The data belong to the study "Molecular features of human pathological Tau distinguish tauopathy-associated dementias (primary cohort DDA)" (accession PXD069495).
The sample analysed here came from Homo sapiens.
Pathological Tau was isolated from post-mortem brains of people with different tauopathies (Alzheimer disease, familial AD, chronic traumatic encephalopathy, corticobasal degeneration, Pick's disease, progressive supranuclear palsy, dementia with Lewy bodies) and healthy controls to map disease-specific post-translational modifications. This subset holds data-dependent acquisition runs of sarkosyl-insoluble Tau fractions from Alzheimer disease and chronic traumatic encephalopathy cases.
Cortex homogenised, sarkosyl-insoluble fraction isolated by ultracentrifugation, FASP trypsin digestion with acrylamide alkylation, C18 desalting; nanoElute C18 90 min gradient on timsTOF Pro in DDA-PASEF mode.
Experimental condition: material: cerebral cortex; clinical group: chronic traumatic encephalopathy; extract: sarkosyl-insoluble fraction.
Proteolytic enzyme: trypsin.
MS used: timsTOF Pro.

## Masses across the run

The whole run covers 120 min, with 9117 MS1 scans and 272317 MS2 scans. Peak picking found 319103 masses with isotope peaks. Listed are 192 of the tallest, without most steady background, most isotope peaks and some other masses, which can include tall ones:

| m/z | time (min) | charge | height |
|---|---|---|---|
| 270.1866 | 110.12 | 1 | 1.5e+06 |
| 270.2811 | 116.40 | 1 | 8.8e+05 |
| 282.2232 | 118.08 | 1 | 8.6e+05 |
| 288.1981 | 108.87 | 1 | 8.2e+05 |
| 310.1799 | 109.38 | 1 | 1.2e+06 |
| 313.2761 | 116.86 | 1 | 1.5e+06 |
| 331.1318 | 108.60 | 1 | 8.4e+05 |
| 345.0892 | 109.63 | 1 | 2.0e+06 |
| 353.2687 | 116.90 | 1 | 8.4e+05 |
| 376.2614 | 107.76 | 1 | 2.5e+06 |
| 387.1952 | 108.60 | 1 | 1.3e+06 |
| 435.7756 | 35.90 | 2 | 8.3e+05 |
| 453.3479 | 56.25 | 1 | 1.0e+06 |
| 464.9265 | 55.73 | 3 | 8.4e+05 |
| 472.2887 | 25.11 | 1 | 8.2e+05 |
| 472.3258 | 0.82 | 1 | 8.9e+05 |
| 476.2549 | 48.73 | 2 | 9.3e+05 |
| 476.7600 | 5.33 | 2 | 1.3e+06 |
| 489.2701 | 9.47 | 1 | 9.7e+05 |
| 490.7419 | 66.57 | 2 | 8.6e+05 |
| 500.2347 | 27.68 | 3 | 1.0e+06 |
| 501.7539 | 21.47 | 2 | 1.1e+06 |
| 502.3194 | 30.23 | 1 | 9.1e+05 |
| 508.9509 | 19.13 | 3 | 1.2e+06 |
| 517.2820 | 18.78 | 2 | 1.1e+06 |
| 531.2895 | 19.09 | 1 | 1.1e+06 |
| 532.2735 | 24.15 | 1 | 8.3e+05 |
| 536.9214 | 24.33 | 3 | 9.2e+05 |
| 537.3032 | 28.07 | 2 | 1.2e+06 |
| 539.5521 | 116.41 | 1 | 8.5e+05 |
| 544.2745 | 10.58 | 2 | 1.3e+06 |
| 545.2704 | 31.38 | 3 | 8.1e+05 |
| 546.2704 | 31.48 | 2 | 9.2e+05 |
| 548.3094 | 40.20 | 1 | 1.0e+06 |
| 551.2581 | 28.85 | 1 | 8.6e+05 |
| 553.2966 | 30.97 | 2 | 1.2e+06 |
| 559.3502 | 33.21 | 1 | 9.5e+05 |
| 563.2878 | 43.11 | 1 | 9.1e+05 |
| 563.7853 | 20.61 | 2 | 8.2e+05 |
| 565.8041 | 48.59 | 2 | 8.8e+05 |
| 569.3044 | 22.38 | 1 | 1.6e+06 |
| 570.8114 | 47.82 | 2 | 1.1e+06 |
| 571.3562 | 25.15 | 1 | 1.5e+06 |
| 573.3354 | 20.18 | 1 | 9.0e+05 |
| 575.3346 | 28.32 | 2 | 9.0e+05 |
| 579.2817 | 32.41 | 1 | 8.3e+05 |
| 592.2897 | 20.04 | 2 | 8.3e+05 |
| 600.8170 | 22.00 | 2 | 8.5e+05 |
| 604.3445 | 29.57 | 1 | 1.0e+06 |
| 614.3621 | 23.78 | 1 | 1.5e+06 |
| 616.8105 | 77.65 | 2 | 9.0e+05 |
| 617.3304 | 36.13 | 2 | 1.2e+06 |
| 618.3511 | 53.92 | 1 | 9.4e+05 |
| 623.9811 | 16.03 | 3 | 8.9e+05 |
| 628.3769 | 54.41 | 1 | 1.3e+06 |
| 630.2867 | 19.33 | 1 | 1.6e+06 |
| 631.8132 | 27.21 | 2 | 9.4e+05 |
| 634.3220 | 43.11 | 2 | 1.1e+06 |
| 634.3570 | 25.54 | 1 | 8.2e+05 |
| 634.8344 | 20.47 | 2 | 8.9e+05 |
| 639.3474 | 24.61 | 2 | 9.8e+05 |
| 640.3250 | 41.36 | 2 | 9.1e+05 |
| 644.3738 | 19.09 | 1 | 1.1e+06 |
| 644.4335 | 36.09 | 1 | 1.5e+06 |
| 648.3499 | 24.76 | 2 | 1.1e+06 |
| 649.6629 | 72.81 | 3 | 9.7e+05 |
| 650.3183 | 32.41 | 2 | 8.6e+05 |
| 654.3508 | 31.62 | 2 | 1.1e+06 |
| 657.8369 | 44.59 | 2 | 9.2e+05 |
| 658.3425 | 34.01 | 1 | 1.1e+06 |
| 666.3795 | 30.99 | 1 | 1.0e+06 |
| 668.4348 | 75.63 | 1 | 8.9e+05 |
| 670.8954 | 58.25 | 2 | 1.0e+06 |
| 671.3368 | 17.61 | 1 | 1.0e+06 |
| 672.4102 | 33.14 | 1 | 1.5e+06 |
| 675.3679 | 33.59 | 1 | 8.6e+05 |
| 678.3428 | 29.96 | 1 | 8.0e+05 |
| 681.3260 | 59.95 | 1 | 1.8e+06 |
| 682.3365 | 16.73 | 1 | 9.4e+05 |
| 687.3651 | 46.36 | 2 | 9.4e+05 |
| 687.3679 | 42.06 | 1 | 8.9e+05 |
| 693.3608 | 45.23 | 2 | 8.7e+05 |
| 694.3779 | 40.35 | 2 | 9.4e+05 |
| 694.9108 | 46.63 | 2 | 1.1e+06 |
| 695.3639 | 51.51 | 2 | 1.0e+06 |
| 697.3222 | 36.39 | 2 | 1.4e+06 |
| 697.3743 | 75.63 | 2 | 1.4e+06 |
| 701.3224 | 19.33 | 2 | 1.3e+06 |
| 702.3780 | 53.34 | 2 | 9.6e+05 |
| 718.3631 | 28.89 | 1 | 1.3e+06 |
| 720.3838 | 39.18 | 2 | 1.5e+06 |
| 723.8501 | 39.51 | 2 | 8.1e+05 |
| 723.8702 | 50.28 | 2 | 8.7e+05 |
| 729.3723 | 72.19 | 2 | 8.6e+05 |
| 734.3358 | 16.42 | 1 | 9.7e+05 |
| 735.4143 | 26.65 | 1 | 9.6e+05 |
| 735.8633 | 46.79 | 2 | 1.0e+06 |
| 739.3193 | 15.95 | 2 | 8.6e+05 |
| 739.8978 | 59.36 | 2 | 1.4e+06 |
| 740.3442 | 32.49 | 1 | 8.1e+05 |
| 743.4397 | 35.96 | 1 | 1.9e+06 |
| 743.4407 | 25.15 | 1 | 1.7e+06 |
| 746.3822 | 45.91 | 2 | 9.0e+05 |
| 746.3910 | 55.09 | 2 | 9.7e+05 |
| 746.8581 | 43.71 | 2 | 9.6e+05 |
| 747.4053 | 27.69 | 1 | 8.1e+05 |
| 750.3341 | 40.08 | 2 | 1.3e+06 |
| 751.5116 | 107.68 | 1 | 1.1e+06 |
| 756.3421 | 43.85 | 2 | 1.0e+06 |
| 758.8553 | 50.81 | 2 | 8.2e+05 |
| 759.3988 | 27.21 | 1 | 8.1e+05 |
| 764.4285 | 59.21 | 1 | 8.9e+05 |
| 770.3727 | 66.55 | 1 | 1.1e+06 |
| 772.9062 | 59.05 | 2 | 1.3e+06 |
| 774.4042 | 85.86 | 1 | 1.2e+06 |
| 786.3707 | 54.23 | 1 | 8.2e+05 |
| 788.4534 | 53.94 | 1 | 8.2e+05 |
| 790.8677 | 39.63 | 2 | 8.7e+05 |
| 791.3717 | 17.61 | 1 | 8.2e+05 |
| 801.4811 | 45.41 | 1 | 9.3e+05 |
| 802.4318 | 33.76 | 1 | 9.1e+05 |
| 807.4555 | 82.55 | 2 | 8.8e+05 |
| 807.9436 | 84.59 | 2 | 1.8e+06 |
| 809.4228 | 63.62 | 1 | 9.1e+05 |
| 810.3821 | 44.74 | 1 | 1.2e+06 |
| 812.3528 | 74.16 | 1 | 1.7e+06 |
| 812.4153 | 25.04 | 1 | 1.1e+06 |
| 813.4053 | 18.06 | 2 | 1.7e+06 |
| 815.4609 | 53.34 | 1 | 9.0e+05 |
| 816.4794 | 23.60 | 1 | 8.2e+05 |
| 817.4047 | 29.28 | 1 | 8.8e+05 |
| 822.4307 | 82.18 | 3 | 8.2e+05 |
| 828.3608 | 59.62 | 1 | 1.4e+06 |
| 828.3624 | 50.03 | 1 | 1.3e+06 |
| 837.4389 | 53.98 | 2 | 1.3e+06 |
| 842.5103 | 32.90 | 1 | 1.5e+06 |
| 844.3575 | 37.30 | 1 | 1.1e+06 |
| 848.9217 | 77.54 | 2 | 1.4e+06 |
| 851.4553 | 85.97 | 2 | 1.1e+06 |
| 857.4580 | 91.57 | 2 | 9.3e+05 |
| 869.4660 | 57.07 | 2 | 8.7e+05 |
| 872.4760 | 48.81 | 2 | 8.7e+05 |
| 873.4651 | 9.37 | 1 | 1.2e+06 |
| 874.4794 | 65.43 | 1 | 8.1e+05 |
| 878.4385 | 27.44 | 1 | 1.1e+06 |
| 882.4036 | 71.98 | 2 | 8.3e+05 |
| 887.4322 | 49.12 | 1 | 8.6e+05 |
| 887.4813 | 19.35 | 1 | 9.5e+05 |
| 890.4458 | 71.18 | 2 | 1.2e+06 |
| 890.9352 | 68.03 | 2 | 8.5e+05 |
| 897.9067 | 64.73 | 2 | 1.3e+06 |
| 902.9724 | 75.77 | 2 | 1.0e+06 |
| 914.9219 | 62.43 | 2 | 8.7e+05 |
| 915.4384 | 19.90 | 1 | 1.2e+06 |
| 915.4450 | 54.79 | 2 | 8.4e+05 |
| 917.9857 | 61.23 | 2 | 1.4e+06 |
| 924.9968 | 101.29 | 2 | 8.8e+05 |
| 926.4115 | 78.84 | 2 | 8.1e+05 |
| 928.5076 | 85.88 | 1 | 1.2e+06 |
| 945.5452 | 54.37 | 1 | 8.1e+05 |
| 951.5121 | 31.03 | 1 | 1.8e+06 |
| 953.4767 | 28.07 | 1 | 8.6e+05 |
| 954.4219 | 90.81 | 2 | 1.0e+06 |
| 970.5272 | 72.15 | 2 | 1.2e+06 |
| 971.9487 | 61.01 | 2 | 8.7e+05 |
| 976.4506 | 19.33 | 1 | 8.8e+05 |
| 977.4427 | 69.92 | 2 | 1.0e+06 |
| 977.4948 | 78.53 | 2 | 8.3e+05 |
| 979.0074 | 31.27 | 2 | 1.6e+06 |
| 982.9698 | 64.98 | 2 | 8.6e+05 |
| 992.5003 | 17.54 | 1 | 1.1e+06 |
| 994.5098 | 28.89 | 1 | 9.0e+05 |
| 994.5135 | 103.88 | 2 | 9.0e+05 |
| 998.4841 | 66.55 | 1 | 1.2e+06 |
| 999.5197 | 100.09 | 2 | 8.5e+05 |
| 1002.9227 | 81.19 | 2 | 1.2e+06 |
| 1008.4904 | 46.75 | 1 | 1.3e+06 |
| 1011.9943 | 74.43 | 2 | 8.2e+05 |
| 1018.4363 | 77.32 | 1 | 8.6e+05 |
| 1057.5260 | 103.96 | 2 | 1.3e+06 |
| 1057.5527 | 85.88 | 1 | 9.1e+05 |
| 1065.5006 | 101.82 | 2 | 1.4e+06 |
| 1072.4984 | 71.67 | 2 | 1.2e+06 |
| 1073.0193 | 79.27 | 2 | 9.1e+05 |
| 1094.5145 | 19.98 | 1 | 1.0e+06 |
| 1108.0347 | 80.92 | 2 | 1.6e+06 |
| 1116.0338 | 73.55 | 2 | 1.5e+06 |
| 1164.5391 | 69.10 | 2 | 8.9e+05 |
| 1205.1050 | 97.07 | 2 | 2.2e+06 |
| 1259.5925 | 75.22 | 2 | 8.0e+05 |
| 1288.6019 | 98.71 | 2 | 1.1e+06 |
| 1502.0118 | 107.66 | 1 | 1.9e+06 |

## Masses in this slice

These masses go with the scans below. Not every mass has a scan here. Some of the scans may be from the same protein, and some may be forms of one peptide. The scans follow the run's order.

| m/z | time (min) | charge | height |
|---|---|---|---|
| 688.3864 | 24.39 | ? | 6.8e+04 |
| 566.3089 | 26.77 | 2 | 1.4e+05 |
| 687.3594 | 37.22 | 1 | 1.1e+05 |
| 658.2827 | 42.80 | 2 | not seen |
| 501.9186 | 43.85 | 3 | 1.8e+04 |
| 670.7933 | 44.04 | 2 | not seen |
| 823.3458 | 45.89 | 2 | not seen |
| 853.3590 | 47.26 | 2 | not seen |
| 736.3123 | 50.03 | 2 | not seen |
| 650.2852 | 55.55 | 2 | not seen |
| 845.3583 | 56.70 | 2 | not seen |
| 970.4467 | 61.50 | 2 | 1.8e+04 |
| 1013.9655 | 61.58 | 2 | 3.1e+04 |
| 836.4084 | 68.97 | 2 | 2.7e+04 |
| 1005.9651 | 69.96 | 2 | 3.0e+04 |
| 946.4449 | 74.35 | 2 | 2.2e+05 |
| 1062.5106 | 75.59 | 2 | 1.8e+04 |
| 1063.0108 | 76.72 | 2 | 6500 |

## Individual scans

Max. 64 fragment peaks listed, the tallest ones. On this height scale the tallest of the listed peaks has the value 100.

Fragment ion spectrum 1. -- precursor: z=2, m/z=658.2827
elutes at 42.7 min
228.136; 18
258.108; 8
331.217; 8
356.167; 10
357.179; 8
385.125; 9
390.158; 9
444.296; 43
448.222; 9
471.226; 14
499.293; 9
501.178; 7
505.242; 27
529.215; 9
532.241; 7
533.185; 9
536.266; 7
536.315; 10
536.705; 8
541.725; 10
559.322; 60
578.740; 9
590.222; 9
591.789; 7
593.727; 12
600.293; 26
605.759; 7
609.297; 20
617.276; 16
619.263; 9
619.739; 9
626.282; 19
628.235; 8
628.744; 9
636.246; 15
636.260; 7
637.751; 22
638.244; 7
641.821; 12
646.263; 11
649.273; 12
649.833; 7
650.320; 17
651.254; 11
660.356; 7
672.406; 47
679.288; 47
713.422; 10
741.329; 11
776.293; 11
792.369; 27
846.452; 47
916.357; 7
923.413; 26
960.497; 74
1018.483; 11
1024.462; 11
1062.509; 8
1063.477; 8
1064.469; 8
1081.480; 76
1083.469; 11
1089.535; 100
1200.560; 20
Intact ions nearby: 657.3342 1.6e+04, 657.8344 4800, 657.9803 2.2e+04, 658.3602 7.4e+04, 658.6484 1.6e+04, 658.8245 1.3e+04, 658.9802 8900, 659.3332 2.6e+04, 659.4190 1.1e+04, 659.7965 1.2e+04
Leading candidate: SM(+15.99)GTMIC(+71.04)GWDK, probability 99%
Protein: Proteasome subunit beta type-5 (PSMB5, P28074)
Ion assignments: 448.222 [y3], 505.242 [y4], 679.288 [y5], 792.369 [y6], 923.413 [y7], 1024.462 [y8], 1081.480 [y9], 1063.477 [y9-H2O], 532.241 [y9-H2O++], 605.759 [y10-H2O++], 619.263 [b6-H2O], 626.282 [prec-CH4SO++], 649.273 [prec-H2O++], 533.185 [C(+71.04)GWD internal]

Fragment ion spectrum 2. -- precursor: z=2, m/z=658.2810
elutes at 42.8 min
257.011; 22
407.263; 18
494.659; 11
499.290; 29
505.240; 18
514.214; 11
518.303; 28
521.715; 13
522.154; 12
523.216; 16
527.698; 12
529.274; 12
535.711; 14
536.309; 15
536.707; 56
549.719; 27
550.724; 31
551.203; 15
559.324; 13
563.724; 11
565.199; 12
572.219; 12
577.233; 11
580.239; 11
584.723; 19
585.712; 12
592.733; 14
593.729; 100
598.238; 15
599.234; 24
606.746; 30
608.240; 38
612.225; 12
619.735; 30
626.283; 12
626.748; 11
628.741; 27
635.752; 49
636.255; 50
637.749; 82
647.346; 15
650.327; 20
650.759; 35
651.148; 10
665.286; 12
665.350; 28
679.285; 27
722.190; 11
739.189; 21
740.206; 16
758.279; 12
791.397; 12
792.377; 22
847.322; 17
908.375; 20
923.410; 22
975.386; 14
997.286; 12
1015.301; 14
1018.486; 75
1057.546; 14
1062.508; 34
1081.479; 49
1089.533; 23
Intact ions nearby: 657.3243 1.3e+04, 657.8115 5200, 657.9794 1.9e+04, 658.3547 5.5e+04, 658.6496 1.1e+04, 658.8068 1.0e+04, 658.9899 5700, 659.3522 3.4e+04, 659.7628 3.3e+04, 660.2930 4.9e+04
Same precursor as scan 1 and at about the same time. Shared peaks include that scan's y4, y5, y6, y7 and y9.
Leading candidate: SM(+15.99)GTMIC(+71.04)GWDK, probability 85%
Protein: Proteasome subunit beta type-5 (PSMB5, P28074)
Ion assignments: 505.240 [y4], 679.285 [y5], 792.377 [y6], 923.410 [y7], 1081.479 [y9], 626.283 [prec-CH4SO++]

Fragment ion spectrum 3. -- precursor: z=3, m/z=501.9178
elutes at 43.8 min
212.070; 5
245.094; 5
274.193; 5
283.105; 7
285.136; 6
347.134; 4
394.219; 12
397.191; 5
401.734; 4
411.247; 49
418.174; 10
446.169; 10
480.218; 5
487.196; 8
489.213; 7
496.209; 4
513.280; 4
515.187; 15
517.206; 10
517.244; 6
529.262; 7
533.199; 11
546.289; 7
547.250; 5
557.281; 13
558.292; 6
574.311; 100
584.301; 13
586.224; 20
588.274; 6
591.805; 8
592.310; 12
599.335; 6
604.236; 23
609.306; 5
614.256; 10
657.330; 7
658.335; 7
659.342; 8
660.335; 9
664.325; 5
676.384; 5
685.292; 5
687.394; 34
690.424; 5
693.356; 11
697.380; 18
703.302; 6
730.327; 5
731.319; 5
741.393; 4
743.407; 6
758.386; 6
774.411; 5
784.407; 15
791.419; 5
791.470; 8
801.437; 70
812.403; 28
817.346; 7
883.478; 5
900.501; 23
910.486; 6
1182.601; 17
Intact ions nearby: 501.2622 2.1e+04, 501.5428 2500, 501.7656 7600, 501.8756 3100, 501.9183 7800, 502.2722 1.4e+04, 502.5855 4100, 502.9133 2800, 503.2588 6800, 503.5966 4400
Leading candidate: DAYS(-18.01)GGAVNLYHVR, probability 75%; alternatively D(-18.01)AYSGGAVNLYHVR, probability 10%
The peaks do not settle the modification site.
Protein: Proteasome subunit beta type-5 (PSMB5, P28074)
Ion assignments for the first candidate: 411.247 [y3], 574.311 [y4], 687.394 [y5], 801.437 [y6], 900.501 [y7], 659.342 [y12++], 533.199 [b6], 604.236 [b7], 703.302 [b8], 817.346 [b9], 394.219 [y3-NH3], 557.281 [y4-NH3], 784.407 [y6-NH3], 883.478 [y7-NH3], 515.187 [b6-H2O], 586.224 [b7-H2O], 685.292 [b8-H2O], 347.134 [YS(-18.01)GG internal], 513.280 [LYHV internal]

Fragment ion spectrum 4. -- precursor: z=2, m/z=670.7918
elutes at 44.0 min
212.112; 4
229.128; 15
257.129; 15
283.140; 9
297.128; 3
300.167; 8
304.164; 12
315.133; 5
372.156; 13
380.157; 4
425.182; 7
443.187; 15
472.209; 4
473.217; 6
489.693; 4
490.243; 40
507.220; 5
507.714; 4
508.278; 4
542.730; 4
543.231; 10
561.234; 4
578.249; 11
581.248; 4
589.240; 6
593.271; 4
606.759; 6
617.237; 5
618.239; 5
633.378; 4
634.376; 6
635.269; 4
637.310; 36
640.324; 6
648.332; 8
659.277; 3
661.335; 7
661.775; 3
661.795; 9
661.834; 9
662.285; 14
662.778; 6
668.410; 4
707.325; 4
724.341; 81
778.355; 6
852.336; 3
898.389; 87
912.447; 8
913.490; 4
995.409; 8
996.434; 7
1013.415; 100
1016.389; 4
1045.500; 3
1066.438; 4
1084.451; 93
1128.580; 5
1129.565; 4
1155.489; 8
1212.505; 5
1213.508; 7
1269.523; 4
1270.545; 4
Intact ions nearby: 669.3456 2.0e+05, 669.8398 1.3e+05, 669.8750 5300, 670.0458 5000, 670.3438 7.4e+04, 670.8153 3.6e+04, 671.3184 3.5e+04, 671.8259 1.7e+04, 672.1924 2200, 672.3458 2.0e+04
Leading candidate: AGGAADC(+71.04)SFWER, probability 99%
Protein: Proteasome subunit beta type-5 (PSMB5, P28074)
Ion assignments: 304.164 [y2], 490.243 [y3], 637.310 [y4], 724.341 [y5], 898.389 [y6], 1013.415 [y7], 1084.451 [y8], 542.730 [y8++], 1155.489 [y9], 578.249 [y9++], 1212.505 [y10], 606.759 [y10++], 1269.523 [y11], 635.269 [y11++], 443.187 [b6], 617.237 [b7], 473.217 [y3-NH3], 995.409 [y7-H2O], 1066.438 [y8-H2O], 425.182 [b6-H2O], 589.240 [a7], 315.133 [GAAD internal], 1213.508 [y10 13C]

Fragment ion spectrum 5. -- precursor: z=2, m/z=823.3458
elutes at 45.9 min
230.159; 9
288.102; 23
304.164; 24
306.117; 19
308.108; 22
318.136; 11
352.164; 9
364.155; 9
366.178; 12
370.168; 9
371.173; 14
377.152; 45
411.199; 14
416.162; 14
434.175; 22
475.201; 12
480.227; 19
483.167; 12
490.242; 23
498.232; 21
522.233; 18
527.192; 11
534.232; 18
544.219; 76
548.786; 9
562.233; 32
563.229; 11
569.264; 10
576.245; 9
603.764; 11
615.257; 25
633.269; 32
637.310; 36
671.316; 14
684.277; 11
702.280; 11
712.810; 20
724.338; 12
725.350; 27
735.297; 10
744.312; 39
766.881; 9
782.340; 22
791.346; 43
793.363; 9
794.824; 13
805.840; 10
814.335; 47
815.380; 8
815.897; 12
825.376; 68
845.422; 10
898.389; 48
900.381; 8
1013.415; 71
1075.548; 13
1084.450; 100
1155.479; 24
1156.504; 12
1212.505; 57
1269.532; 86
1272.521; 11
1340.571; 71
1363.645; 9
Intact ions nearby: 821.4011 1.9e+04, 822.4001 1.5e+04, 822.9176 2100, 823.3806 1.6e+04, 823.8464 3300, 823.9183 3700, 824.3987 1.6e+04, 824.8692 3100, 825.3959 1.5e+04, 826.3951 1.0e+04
Relative to scan 4, the neutral mass is about 305.11 Da heavier. Recurring here: scan 4's y4, y5, y6, y7, y8, y9, y10 and y11.
Leading candidate: GTM(+15.99)AGGAADC(+71.04)SFWER, probability 99%
Protein: Proteasome subunit beta type-5 (PSMB5, P28074)
Ion assignments: 304.164 [y2], 490.242 [y3], 637.310 [y4], 724.338 [y5], 898.389 [y6], 1013.415 [y7], 1084.450 [y8], 1155.479 [y9], 1212.505 [y10], 1269.532 [y11], 1340.571 [y12], 744.312 [y13++], 794.824 [y14++], 306.117 [b3], 377.152 [b4], 434.175 [b5], 562.233 [b7], 633.269 [b8], 735.297 [y13-H2O++], 288.102 [b3-H2O], 416.162 [b5-H2O], 498.232 [b7-CH4SO], 544.219 [b7-H2O], 569.264 [b8-CH4SO], 615.257 [b8-H2O], 534.232 [a7], 791.346 [prec-CH4SO++], 814.335 [prec-H2O++]

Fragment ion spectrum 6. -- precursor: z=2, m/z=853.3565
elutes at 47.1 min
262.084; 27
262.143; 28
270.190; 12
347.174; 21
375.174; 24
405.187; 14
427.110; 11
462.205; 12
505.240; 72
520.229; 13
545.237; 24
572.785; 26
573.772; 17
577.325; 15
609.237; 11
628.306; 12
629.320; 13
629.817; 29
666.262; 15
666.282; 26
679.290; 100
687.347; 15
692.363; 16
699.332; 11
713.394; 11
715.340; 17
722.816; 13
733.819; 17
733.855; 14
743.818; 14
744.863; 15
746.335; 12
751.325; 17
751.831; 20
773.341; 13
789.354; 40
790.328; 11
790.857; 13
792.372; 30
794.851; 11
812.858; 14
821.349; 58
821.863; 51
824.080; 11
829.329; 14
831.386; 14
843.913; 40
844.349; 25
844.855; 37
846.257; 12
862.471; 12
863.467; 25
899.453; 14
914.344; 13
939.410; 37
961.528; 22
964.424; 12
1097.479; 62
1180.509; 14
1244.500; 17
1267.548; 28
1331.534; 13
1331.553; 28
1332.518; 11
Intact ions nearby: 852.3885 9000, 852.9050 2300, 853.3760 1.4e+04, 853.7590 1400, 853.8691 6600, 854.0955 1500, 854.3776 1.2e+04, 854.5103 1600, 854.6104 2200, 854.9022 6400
Relative to scan 1, the neutral mass is about 390.15 Da heavier. The peaks in common include scan 1's y4, y5 and y6.
Leading candidate: GM(+15.99)GLSM(+31.99)GTMIC(+71.04)GWDK, probability 55%; alternatively GM(+15.99)GLSMGTM(+31.99)IC(+71.04)GWDK, probability 30%
The peaks do not settle the modification site.
Protein: Proteasome subunit beta type-5 (PSMB5, P28074)
Ion assignments for the first candidate: 262.143 [y2], 505.240 [y4], 679.290 [y5], 792.372 [y6], 1244.500 [y10], 1331.534 [y11], 666.282 [y11++], 722.816 [y12++], 751.325 [y13++], 262.084 [b3], 375.174 [b4], 462.205 [b5], 914.344 [b9], 347.174 [a4], 844.349 [prec-H2O++], 844.855 [prec-NH3++], 520.229 [TMIC(+71.04) internal], 751.831 [y13++ 13C]

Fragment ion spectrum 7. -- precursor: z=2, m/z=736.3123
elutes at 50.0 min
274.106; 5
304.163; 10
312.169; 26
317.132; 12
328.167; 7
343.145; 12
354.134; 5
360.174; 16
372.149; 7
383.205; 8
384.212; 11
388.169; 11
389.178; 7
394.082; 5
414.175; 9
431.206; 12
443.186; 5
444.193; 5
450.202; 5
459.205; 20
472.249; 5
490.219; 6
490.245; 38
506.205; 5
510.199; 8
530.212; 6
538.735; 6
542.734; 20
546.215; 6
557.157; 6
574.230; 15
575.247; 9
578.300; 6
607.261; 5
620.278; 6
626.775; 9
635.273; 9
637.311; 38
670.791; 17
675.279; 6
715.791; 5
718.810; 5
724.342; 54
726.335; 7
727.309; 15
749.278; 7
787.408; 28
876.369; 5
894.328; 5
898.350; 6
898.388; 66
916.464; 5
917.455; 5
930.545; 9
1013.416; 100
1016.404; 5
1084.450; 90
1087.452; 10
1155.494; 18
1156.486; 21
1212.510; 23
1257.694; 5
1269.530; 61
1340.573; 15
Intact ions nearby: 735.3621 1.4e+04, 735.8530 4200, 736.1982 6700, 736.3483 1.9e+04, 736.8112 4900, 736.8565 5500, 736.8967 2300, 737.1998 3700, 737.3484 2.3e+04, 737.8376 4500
Against scan 4, this peptide measures about 131.04 Da heavier. Shared peaks include that scan's y6, y7, y8, y8++, y9, y10, y11 and y11++. Shifted by that mass: scan 4's b6 to 574.230 (b7 here).
Leading candidate: MAGGAADC(+71.04)SFWER, probability 99%
Protein: Proteasome subunit beta type-5 (PSMB5, P28074)
Ion assignments: 304.163 [y2], 490.245 [y3], 637.311 [y4], 724.342 [y5], 898.388 [y6], 1013.416 [y7], 1084.450 [y8], 542.734 [y8++], 1155.494 [y9], 1212.510 [y10], 1269.530 [y11], 635.273 [y11++], 1340.573 [y12], 670.791 [y12++], 317.132 [b4], 388.169 [b5], 459.205 [b6], 574.230 [b7], 620.278 [y4-NH3], 360.174 [a5], 431.206 [a6], 727.309 [prec-H2O++]

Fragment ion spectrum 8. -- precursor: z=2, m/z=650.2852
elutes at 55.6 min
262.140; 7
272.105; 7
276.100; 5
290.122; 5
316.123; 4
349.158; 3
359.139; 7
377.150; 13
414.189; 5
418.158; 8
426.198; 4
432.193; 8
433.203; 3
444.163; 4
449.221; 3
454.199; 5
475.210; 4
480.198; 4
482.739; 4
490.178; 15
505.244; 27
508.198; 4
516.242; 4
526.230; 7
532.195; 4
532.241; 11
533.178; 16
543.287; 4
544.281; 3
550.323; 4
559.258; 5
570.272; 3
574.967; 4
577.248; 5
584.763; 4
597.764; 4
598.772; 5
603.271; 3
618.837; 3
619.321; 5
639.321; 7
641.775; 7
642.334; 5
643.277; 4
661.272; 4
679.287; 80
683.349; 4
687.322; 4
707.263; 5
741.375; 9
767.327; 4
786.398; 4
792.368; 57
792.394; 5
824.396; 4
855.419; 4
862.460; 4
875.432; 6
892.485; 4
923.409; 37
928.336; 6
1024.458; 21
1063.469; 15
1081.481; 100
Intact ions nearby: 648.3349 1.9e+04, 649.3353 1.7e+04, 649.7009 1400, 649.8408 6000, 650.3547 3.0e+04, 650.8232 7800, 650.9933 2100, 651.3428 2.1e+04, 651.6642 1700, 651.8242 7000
Relative to scan 2, this peptide measures about 15.99 Da lighter. The peaks in common include that scan's y4, y5, y6, y7 and y9.
Leading candidate: SMGTMIC(+71.04)GWDK, probability 99%
Protein: Proteasome subunit beta type-5 (PSMB5, P28074)
Ion assignments: 262.140 [y2], 505.244 [y4], 679.287 [y5], 792.368 [y6], 923.409 [y7], 1024.458 [y8], 1081.481 [y9], 276.100 [b3], 377.150 [b4], 508.198 [b5], 661.272 [y5-H2O], 1063.469 [y9-H2O], 532.241 [y9-H2O++], 597.764 [y10-H2O++], 359.139 [b4-H2O], 490.178 [b5-H2O], 603.271 [b6-H2O], 480.198 [a5], 641.775 [prec-NH3++], 533.178 [C(+71.04)GWD internal]

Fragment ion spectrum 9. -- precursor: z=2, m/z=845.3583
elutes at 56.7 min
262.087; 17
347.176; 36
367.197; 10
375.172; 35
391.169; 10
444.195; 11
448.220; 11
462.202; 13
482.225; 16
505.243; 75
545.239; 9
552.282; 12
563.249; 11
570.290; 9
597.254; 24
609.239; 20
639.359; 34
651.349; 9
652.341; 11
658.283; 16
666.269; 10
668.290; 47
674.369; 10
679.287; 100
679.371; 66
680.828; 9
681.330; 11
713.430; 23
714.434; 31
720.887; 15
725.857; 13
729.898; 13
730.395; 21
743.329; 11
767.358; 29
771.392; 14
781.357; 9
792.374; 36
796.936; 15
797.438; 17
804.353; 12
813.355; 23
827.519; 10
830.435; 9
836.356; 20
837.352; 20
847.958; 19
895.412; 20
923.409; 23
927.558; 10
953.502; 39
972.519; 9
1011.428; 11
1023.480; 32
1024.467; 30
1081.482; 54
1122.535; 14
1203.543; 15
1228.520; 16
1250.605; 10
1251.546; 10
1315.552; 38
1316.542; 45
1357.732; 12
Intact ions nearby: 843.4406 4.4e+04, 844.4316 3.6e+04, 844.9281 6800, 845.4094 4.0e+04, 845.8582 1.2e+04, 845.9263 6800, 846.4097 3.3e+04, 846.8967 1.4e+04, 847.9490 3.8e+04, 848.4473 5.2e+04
Compared with scan 1, the neutral mass is about 374.15 Da heavier. Recurring here: scan 1's y3, y4, y5, y6, y7, y8 and y9.
Leading candidate: GM(+15.99)GLSM(+15.99)GTMIC(+71.04)GWDK, probability 99%
Protein: Proteasome subunit beta type-5 (PSMB5, P28074)
Ion assignments: 448.220 [y3], 505.243 [y4], 679.287 [y5], 792.374 [y6], 923.409 [y7], 1024.467 [y8], 1081.482 [y9], 1228.520 [y10], 1315.552 [y11], 658.283 [y11++], 743.329 [y13++], 262.087 [b3], 375.172 [b4], 462.202 [b5], 609.239 [b6], 666.269 [b7], 1011.428 [b10], 1251.546 [y11-CH4SO], 444.195 [b5-H2O], 545.239 [b6-CH4SO], 347.176 [a4], 836.356 [prec-H2O++]

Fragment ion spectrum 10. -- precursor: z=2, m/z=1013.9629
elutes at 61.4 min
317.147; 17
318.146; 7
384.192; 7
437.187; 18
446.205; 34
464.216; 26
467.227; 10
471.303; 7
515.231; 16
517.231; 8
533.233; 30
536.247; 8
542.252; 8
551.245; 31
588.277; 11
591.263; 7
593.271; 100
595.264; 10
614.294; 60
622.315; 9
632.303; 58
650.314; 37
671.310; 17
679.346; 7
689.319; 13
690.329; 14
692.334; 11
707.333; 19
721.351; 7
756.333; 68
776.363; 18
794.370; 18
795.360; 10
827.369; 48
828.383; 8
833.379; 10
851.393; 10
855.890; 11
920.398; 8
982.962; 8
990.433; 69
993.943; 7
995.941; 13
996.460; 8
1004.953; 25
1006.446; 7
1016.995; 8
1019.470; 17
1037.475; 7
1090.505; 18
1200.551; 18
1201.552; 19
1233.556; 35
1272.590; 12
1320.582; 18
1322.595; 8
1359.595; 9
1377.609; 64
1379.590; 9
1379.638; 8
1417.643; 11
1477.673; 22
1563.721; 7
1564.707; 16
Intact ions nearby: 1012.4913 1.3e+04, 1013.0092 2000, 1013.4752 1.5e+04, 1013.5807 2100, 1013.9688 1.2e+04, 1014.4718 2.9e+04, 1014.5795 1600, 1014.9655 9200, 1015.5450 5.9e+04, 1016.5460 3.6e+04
Leading candidate: SGATFSVGSGSVYAYGVM(+15.99)DR, probability 99%
Protein: Proteasome subunit beta type-5 (PSMB5, P28074)
Ion assignments: 437.187 [y3], 536.247 [y4], 593.271 [y5], 756.333 [y6], 827.369 [y7], 990.433 [y8], 1233.556 [y11], 1320.582 [y12], 1377.609 [y13], 689.319 [y13++], 1563.721 [y15], 855.890 [y16++], 317.147 [b4], 464.216 [b5], 551.245 [b6], 650.314 [b7], 707.333 [b8], 794.370 [b9], 851.393 [b10], 1037.475 [b12], 1200.551 [b13], 692.334 [y6-CH4SO], 1359.595 [y13-H2O], 446.205 [b5-H2O], 533.233 [b6-H2O], 632.303 [b7-H2O], 776.363 [b9-H2O], 833.379 [b10-H2O], 920.398 [b11-H2O], 1019.470 [b12-H2O], 622.315 [a7], 1004.953 [prec-H2O++], 1201.552 [b13 13C]

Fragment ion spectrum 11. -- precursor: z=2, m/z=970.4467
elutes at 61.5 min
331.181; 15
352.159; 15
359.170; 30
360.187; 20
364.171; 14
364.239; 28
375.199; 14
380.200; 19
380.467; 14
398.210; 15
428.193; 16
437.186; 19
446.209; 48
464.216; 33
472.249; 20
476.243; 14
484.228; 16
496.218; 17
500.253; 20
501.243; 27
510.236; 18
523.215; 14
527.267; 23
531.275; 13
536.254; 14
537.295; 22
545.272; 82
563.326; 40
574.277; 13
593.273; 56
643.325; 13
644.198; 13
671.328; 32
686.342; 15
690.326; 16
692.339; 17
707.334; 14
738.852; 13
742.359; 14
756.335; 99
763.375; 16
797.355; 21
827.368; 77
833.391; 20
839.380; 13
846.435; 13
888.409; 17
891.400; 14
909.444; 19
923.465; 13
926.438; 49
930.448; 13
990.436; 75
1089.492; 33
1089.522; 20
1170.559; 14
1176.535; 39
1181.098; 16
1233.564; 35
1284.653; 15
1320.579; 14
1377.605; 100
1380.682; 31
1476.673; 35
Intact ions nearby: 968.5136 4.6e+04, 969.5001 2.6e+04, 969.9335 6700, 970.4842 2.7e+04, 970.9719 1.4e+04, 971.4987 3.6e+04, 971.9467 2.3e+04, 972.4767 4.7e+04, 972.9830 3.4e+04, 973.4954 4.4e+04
Against scan 10, the neutral mass is about 87.03 Da lighter. The peaks in common include scan 10's y4, y5, y6, y7, y8, y11, y12 and y13. Shifted by that mass: that scan's b6 to 464.216 (b5 here), b9 to 707.334 (b8 here), y15 to 1476.673 (y14 here).
Leading candidate: GATFSVGSGSVYAYGVM(+15.99)DR, probability 99%
Protein: Proteasome subunit beta type-5 (PSMB5, P28074)
Ion assignments: 437.186 [y3], 536.254 [y4], 593.273 [y5], 756.335 [y6], 827.368 [y7], 990.436 [y8], 1089.492 [y9], 1176.535 [y10], 1233.564 [y11], 1320.579 [y12], 1377.605 [y13], 1476.673 [y14], 738.852 [y14++], 464.216 [b5], 707.334 [b8], 472.249 [y4-CH4SO], 692.339 [y6-CH4SO], 763.375 [y7-CH4SO], 926.438 [y8-CH4SO], 359.170 [b4-H2O], 446.209 [b5-H2O], 545.272 [b6-H2O], 833.391 [b10-H2O]

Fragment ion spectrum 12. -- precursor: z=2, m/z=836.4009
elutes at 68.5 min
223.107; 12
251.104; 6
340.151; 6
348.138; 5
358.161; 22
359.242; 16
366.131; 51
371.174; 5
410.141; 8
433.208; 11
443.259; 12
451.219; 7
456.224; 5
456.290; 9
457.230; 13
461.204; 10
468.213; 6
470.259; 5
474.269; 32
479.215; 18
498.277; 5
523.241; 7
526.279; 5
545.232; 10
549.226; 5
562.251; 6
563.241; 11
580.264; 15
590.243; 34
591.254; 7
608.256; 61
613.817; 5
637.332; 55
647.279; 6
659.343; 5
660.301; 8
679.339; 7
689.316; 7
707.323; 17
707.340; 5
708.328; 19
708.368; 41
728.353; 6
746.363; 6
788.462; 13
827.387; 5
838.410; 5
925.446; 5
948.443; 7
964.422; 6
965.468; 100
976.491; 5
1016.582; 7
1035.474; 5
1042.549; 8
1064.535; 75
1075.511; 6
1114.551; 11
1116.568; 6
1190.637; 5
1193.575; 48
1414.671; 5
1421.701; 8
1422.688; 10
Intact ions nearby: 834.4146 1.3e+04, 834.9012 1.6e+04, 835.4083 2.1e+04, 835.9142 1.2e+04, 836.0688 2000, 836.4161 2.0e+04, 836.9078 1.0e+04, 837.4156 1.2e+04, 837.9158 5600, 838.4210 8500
Leading candidate: SYDLEVEQAYDLAR, probability 99%
Protein: Proteasome subunit beta type-5 (PSMB5, P28074)
Ion assignments: 359.242 [y3], 474.269 [y4], 637.332 [y5], 708.368 [y6], 965.468 [y8], 1064.535 [y9], 1193.575 [y10], 1421.701 [y12], 251.104 [b2], 366.131 [b3], 479.215 [b4], 608.256 [b5], 707.323 [b6], 964.422 [b8], 1035.474 [b9], 948.443 [y8-NH3], 461.204 [b4-H2O], 590.243 [b5-H2O], 689.316 [b6-H2O], 223.107 [a2], 451.219 [a4], 580.264 [a5], 827.387 [prec-H2O++], 340.151 [DLE-H2O internal], 358.161 [DLE internal], 457.230 [DLEV internal]

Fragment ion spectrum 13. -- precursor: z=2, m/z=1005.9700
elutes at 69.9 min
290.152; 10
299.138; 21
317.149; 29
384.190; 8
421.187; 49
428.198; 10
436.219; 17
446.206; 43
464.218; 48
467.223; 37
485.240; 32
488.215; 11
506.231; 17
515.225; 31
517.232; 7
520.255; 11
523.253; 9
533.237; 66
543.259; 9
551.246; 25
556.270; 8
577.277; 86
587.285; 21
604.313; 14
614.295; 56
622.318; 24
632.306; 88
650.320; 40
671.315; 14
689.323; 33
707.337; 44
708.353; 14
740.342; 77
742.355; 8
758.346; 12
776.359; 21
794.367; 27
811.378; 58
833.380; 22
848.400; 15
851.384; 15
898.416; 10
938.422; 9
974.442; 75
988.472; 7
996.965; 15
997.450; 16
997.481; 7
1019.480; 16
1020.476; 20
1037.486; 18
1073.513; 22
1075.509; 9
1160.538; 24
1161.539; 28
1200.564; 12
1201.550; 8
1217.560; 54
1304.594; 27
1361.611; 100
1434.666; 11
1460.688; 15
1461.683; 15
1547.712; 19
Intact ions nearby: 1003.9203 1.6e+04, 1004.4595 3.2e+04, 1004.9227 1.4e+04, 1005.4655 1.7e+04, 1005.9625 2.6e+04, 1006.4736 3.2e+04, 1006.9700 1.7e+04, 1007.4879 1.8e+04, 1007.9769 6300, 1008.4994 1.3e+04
Against scan 10, this peptide measures about 15.99 Da lighter. Shared peaks include scan 10's b5, b6, b7, b8, b9, b10, b12 and b13. Shifted by that mass: that scan's y4 to 520.255, y5 to 577.277, y6 to 740.342, y7 to 811.378, y8 to 974.442.
Leading candidate: SGATFSVGSGSVYAYGVMDR, probability 99%
Protein: Proteasome subunit beta type-5 (PSMB5, P28074)
Ion assignments: 421.187 [y3], 520.255 [y4], 577.277 [y5], 740.342 [y6], 811.378 [y7], 974.442 [y8], 1073.513 [y9], 1160.538 [y10], 1217.560 [y11], 1304.594 [y12], 1361.611 [y13], 1460.688 [y14], 1547.712 [y15], 898.416 [y17++], 317.149 [b4], 464.218 [b5], 551.246 [b6], 650.320 [b7], 707.337 [b8], 794.367 [b9], 851.384 [b10], 938.422 [b11], 1037.486 [b12], 1200.564 [b13], 1434.666 [b15], 299.138 [b4-H2O], 446.206 [b5-H2O], 533.237 [b6-H2O], 632.306 [b7-H2O], 689.323 [b8-H2O], 776.359 [b9-H2O], 833.380 [b10-H2O], 1019.480 [b12-H2O], 436.219 [a5], 523.253 [a6], 622.318 [a7], 996.965 [prec-H2O++], 997.450 [prec-NH3++], 1020.476 [b12-H2O 13C], 1161.539 [y10 13C], 1461.683 [y14 13C]

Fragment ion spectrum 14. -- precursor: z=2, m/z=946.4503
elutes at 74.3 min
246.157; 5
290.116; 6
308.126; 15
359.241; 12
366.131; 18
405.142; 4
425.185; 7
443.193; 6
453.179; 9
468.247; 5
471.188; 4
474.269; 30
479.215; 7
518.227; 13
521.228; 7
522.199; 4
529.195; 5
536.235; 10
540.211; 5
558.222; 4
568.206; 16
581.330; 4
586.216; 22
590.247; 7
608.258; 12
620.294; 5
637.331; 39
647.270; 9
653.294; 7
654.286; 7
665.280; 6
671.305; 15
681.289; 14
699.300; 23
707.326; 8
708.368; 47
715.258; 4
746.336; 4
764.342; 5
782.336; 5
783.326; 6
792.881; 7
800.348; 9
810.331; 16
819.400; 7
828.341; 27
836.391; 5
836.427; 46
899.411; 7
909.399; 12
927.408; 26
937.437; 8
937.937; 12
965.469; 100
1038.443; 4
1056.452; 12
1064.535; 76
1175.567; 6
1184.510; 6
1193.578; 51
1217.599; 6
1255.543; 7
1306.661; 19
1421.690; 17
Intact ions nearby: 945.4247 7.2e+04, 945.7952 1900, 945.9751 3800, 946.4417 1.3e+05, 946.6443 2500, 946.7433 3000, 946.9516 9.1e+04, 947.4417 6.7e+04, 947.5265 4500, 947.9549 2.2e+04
Relative to scan 12, the neutral mass is about 220.10 Da heavier. Shared peaks include scan 12's y3, y4, y5, y6, y8, y9, y10 and y12. Shifted by that mass: that scan's b3 to 586.216 (b5 here), b4 to 699.300 (b6 here), b5 to 828.341 (b7 here), b6 to 927.408 (b8 here), b8 to 1184.510 (b10 here).
Leading candidate: GYSYDLEVEQAYDLAR, probability 99%
Protein: Proteasome subunit beta type-5 (PSMB5, P28074)
Ion assignments: 246.157 [y2], 359.241 [y3], 474.269 [y4], 637.331 [y5], 708.368 [y6], 836.427 [y7], 965.469 [y8], 1064.535 [y9], 1193.578 [y10], 1306.661 [y11], 1421.690 [y12], 792.881 [y13++], 836.391 [y14++], 308.126 [b3], 471.188 [b4], 586.216 [b5], 699.300 [b6], 828.341 [b7], 927.408 [b8], 1056.452 [b9], 1184.510 [b10], 1255.543 [b11], 819.400 [y7-NH3], 1175.567 [y10-H2O], 290.116 [b3-H2O], 453.179 [b4-H2O], 568.206 [b5-H2O], 681.289 [b6-H2O], 810.331 [b7-H2O], 909.399 [b8-H2O], 1038.443 [b9-H2O], 443.193 [a4], 558.222 [a5], 671.305 [a6], 800.348 [a7], 899.411 [a8], 937.437 [prec-H2O++], 366.131 [SYD internal], 479.215 [SYDL internal], 521.228 [YDLE internal], 529.195 [YSYD internal], 937.937 [prec-H2O++ 13C]

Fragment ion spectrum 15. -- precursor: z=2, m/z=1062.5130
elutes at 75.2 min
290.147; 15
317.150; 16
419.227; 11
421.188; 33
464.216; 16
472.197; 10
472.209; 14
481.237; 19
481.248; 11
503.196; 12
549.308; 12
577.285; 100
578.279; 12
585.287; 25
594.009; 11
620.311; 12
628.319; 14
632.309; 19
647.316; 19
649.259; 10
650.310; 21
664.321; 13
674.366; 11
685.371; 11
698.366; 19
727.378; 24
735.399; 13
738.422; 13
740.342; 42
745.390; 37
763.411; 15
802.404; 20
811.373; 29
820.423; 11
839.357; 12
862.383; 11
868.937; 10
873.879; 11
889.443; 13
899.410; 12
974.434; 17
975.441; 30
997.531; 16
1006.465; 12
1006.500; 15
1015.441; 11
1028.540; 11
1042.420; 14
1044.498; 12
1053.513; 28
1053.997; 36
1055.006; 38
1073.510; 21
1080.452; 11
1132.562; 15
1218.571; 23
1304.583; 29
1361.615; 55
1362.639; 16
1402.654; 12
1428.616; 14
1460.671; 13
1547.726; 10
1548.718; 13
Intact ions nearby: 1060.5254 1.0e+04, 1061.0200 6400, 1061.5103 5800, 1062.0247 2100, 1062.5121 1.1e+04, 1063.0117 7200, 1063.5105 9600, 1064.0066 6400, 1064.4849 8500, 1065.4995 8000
Relative to scan 13, this peptide measures about 113.09 Da heavier. Recurring here: that scan's y5, y6, y7, y8, y9, y12, y13 and y14. Moved by the same mass: that scan's b6 to 664.321 (b7 here), b7 to 763.411 (b8 here), b8 to 820.423 (b9 here), b15 to 1547.726 (b16 here).
Leading candidate: ISGATFSVGSGSVYAYGVMDR, probability 99%
Protein: Proteasome subunit beta type-5 (PSMB5, P28074)
Ion assignments: 290.147 [y2], 421.188 [y3], 577.285 [y5], 740.342 [y6], 811.373 [y7], 974.434 [y8], 1073.510 [y9], 1304.583 [y12], 1361.615 [y13], 1460.671 [y14], 664.321 [b7], 763.411 [b8], 820.423 [b9], 1547.726 [b16], 745.390 [b8-H2O], 802.404 [b9-H2O], 889.443 [b10-H2O], 1132.562 [b13-H2O], 735.399 [a8], 1053.513 [prec-H2O++], 1053.997 [prec-NH3++], 1548.718 [b16 13C]

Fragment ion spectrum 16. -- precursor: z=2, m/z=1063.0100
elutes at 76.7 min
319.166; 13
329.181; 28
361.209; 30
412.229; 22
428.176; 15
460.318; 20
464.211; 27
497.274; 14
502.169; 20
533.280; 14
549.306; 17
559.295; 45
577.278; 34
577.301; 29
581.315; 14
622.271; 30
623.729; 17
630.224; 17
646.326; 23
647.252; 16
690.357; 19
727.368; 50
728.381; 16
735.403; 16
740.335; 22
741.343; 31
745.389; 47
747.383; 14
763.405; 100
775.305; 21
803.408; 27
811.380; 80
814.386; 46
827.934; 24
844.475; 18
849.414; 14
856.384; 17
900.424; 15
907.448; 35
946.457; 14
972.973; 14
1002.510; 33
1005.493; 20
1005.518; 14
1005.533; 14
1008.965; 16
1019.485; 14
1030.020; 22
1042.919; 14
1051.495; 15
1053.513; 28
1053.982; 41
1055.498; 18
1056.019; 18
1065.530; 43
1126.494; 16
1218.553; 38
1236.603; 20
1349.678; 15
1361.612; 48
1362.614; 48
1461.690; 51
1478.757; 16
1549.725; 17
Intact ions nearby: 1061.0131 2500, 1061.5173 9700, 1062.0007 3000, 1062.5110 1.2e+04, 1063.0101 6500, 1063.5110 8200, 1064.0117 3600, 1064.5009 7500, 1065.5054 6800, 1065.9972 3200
Leading candidate: none found

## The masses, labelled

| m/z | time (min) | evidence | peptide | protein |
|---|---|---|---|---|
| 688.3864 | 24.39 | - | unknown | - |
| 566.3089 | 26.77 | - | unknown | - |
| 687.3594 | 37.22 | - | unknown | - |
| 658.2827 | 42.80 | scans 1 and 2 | SM(+15.99)GTMIC(+71.04)GWDK | PSMB5 |
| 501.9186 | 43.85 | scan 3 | DAYS(-18.01)GGAVNLYHVR (site uncertain) | PSMB5 |
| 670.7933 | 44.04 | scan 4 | AGGAADC(+71.04)SFWER | PSMB5 |
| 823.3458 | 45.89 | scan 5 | GTM(+15.99)AGGAADC(+71.04)SFWER | PSMB5 |
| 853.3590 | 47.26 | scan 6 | GM(+15.99)GLSM(+31.99)GTMIC(+71.04)GWDK (site uncertain) | PSMB5 |
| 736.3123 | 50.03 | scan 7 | MAGGAADC(+71.04)SFWER | PSMB5 |
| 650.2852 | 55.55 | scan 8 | SMGTMIC(+71.04)GWDK | PSMB5 |
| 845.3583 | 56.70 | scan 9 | GM(+15.99)GLSM(+15.99)GTMIC(+71.04)GWDK | PSMB5 |
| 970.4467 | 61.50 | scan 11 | GATFSVGSGSVYAYGVM(+15.99)DR | PSMB5 |
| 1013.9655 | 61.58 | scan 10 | SGATFSVGSGSVYAYGVM(+15.99)DR | PSMB5 |
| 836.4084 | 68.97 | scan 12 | SYDLEVEQAYDLAR | PSMB5 |
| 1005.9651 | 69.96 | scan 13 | SGATFSVGSGSVYAYGVMDR | PSMB5 |
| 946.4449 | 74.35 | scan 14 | GYSYDLEVEQAYDLAR | PSMB5 |
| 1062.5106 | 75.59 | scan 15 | ISGATFSVGSGSVYAYGVMDR | PSMB5 |
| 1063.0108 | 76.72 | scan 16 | unknown | - |

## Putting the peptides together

- Scans 1, 2, 3, 4, 5, 6, 7, 8, 9, 10, 11, 12, 13, 14 and 15: 11 peptides of Proteasome subunit beta type-5 (PSMB5, P28074). These scans cover residues 102-116, 151-165, 180-216 and 226-239 of its 263 residues.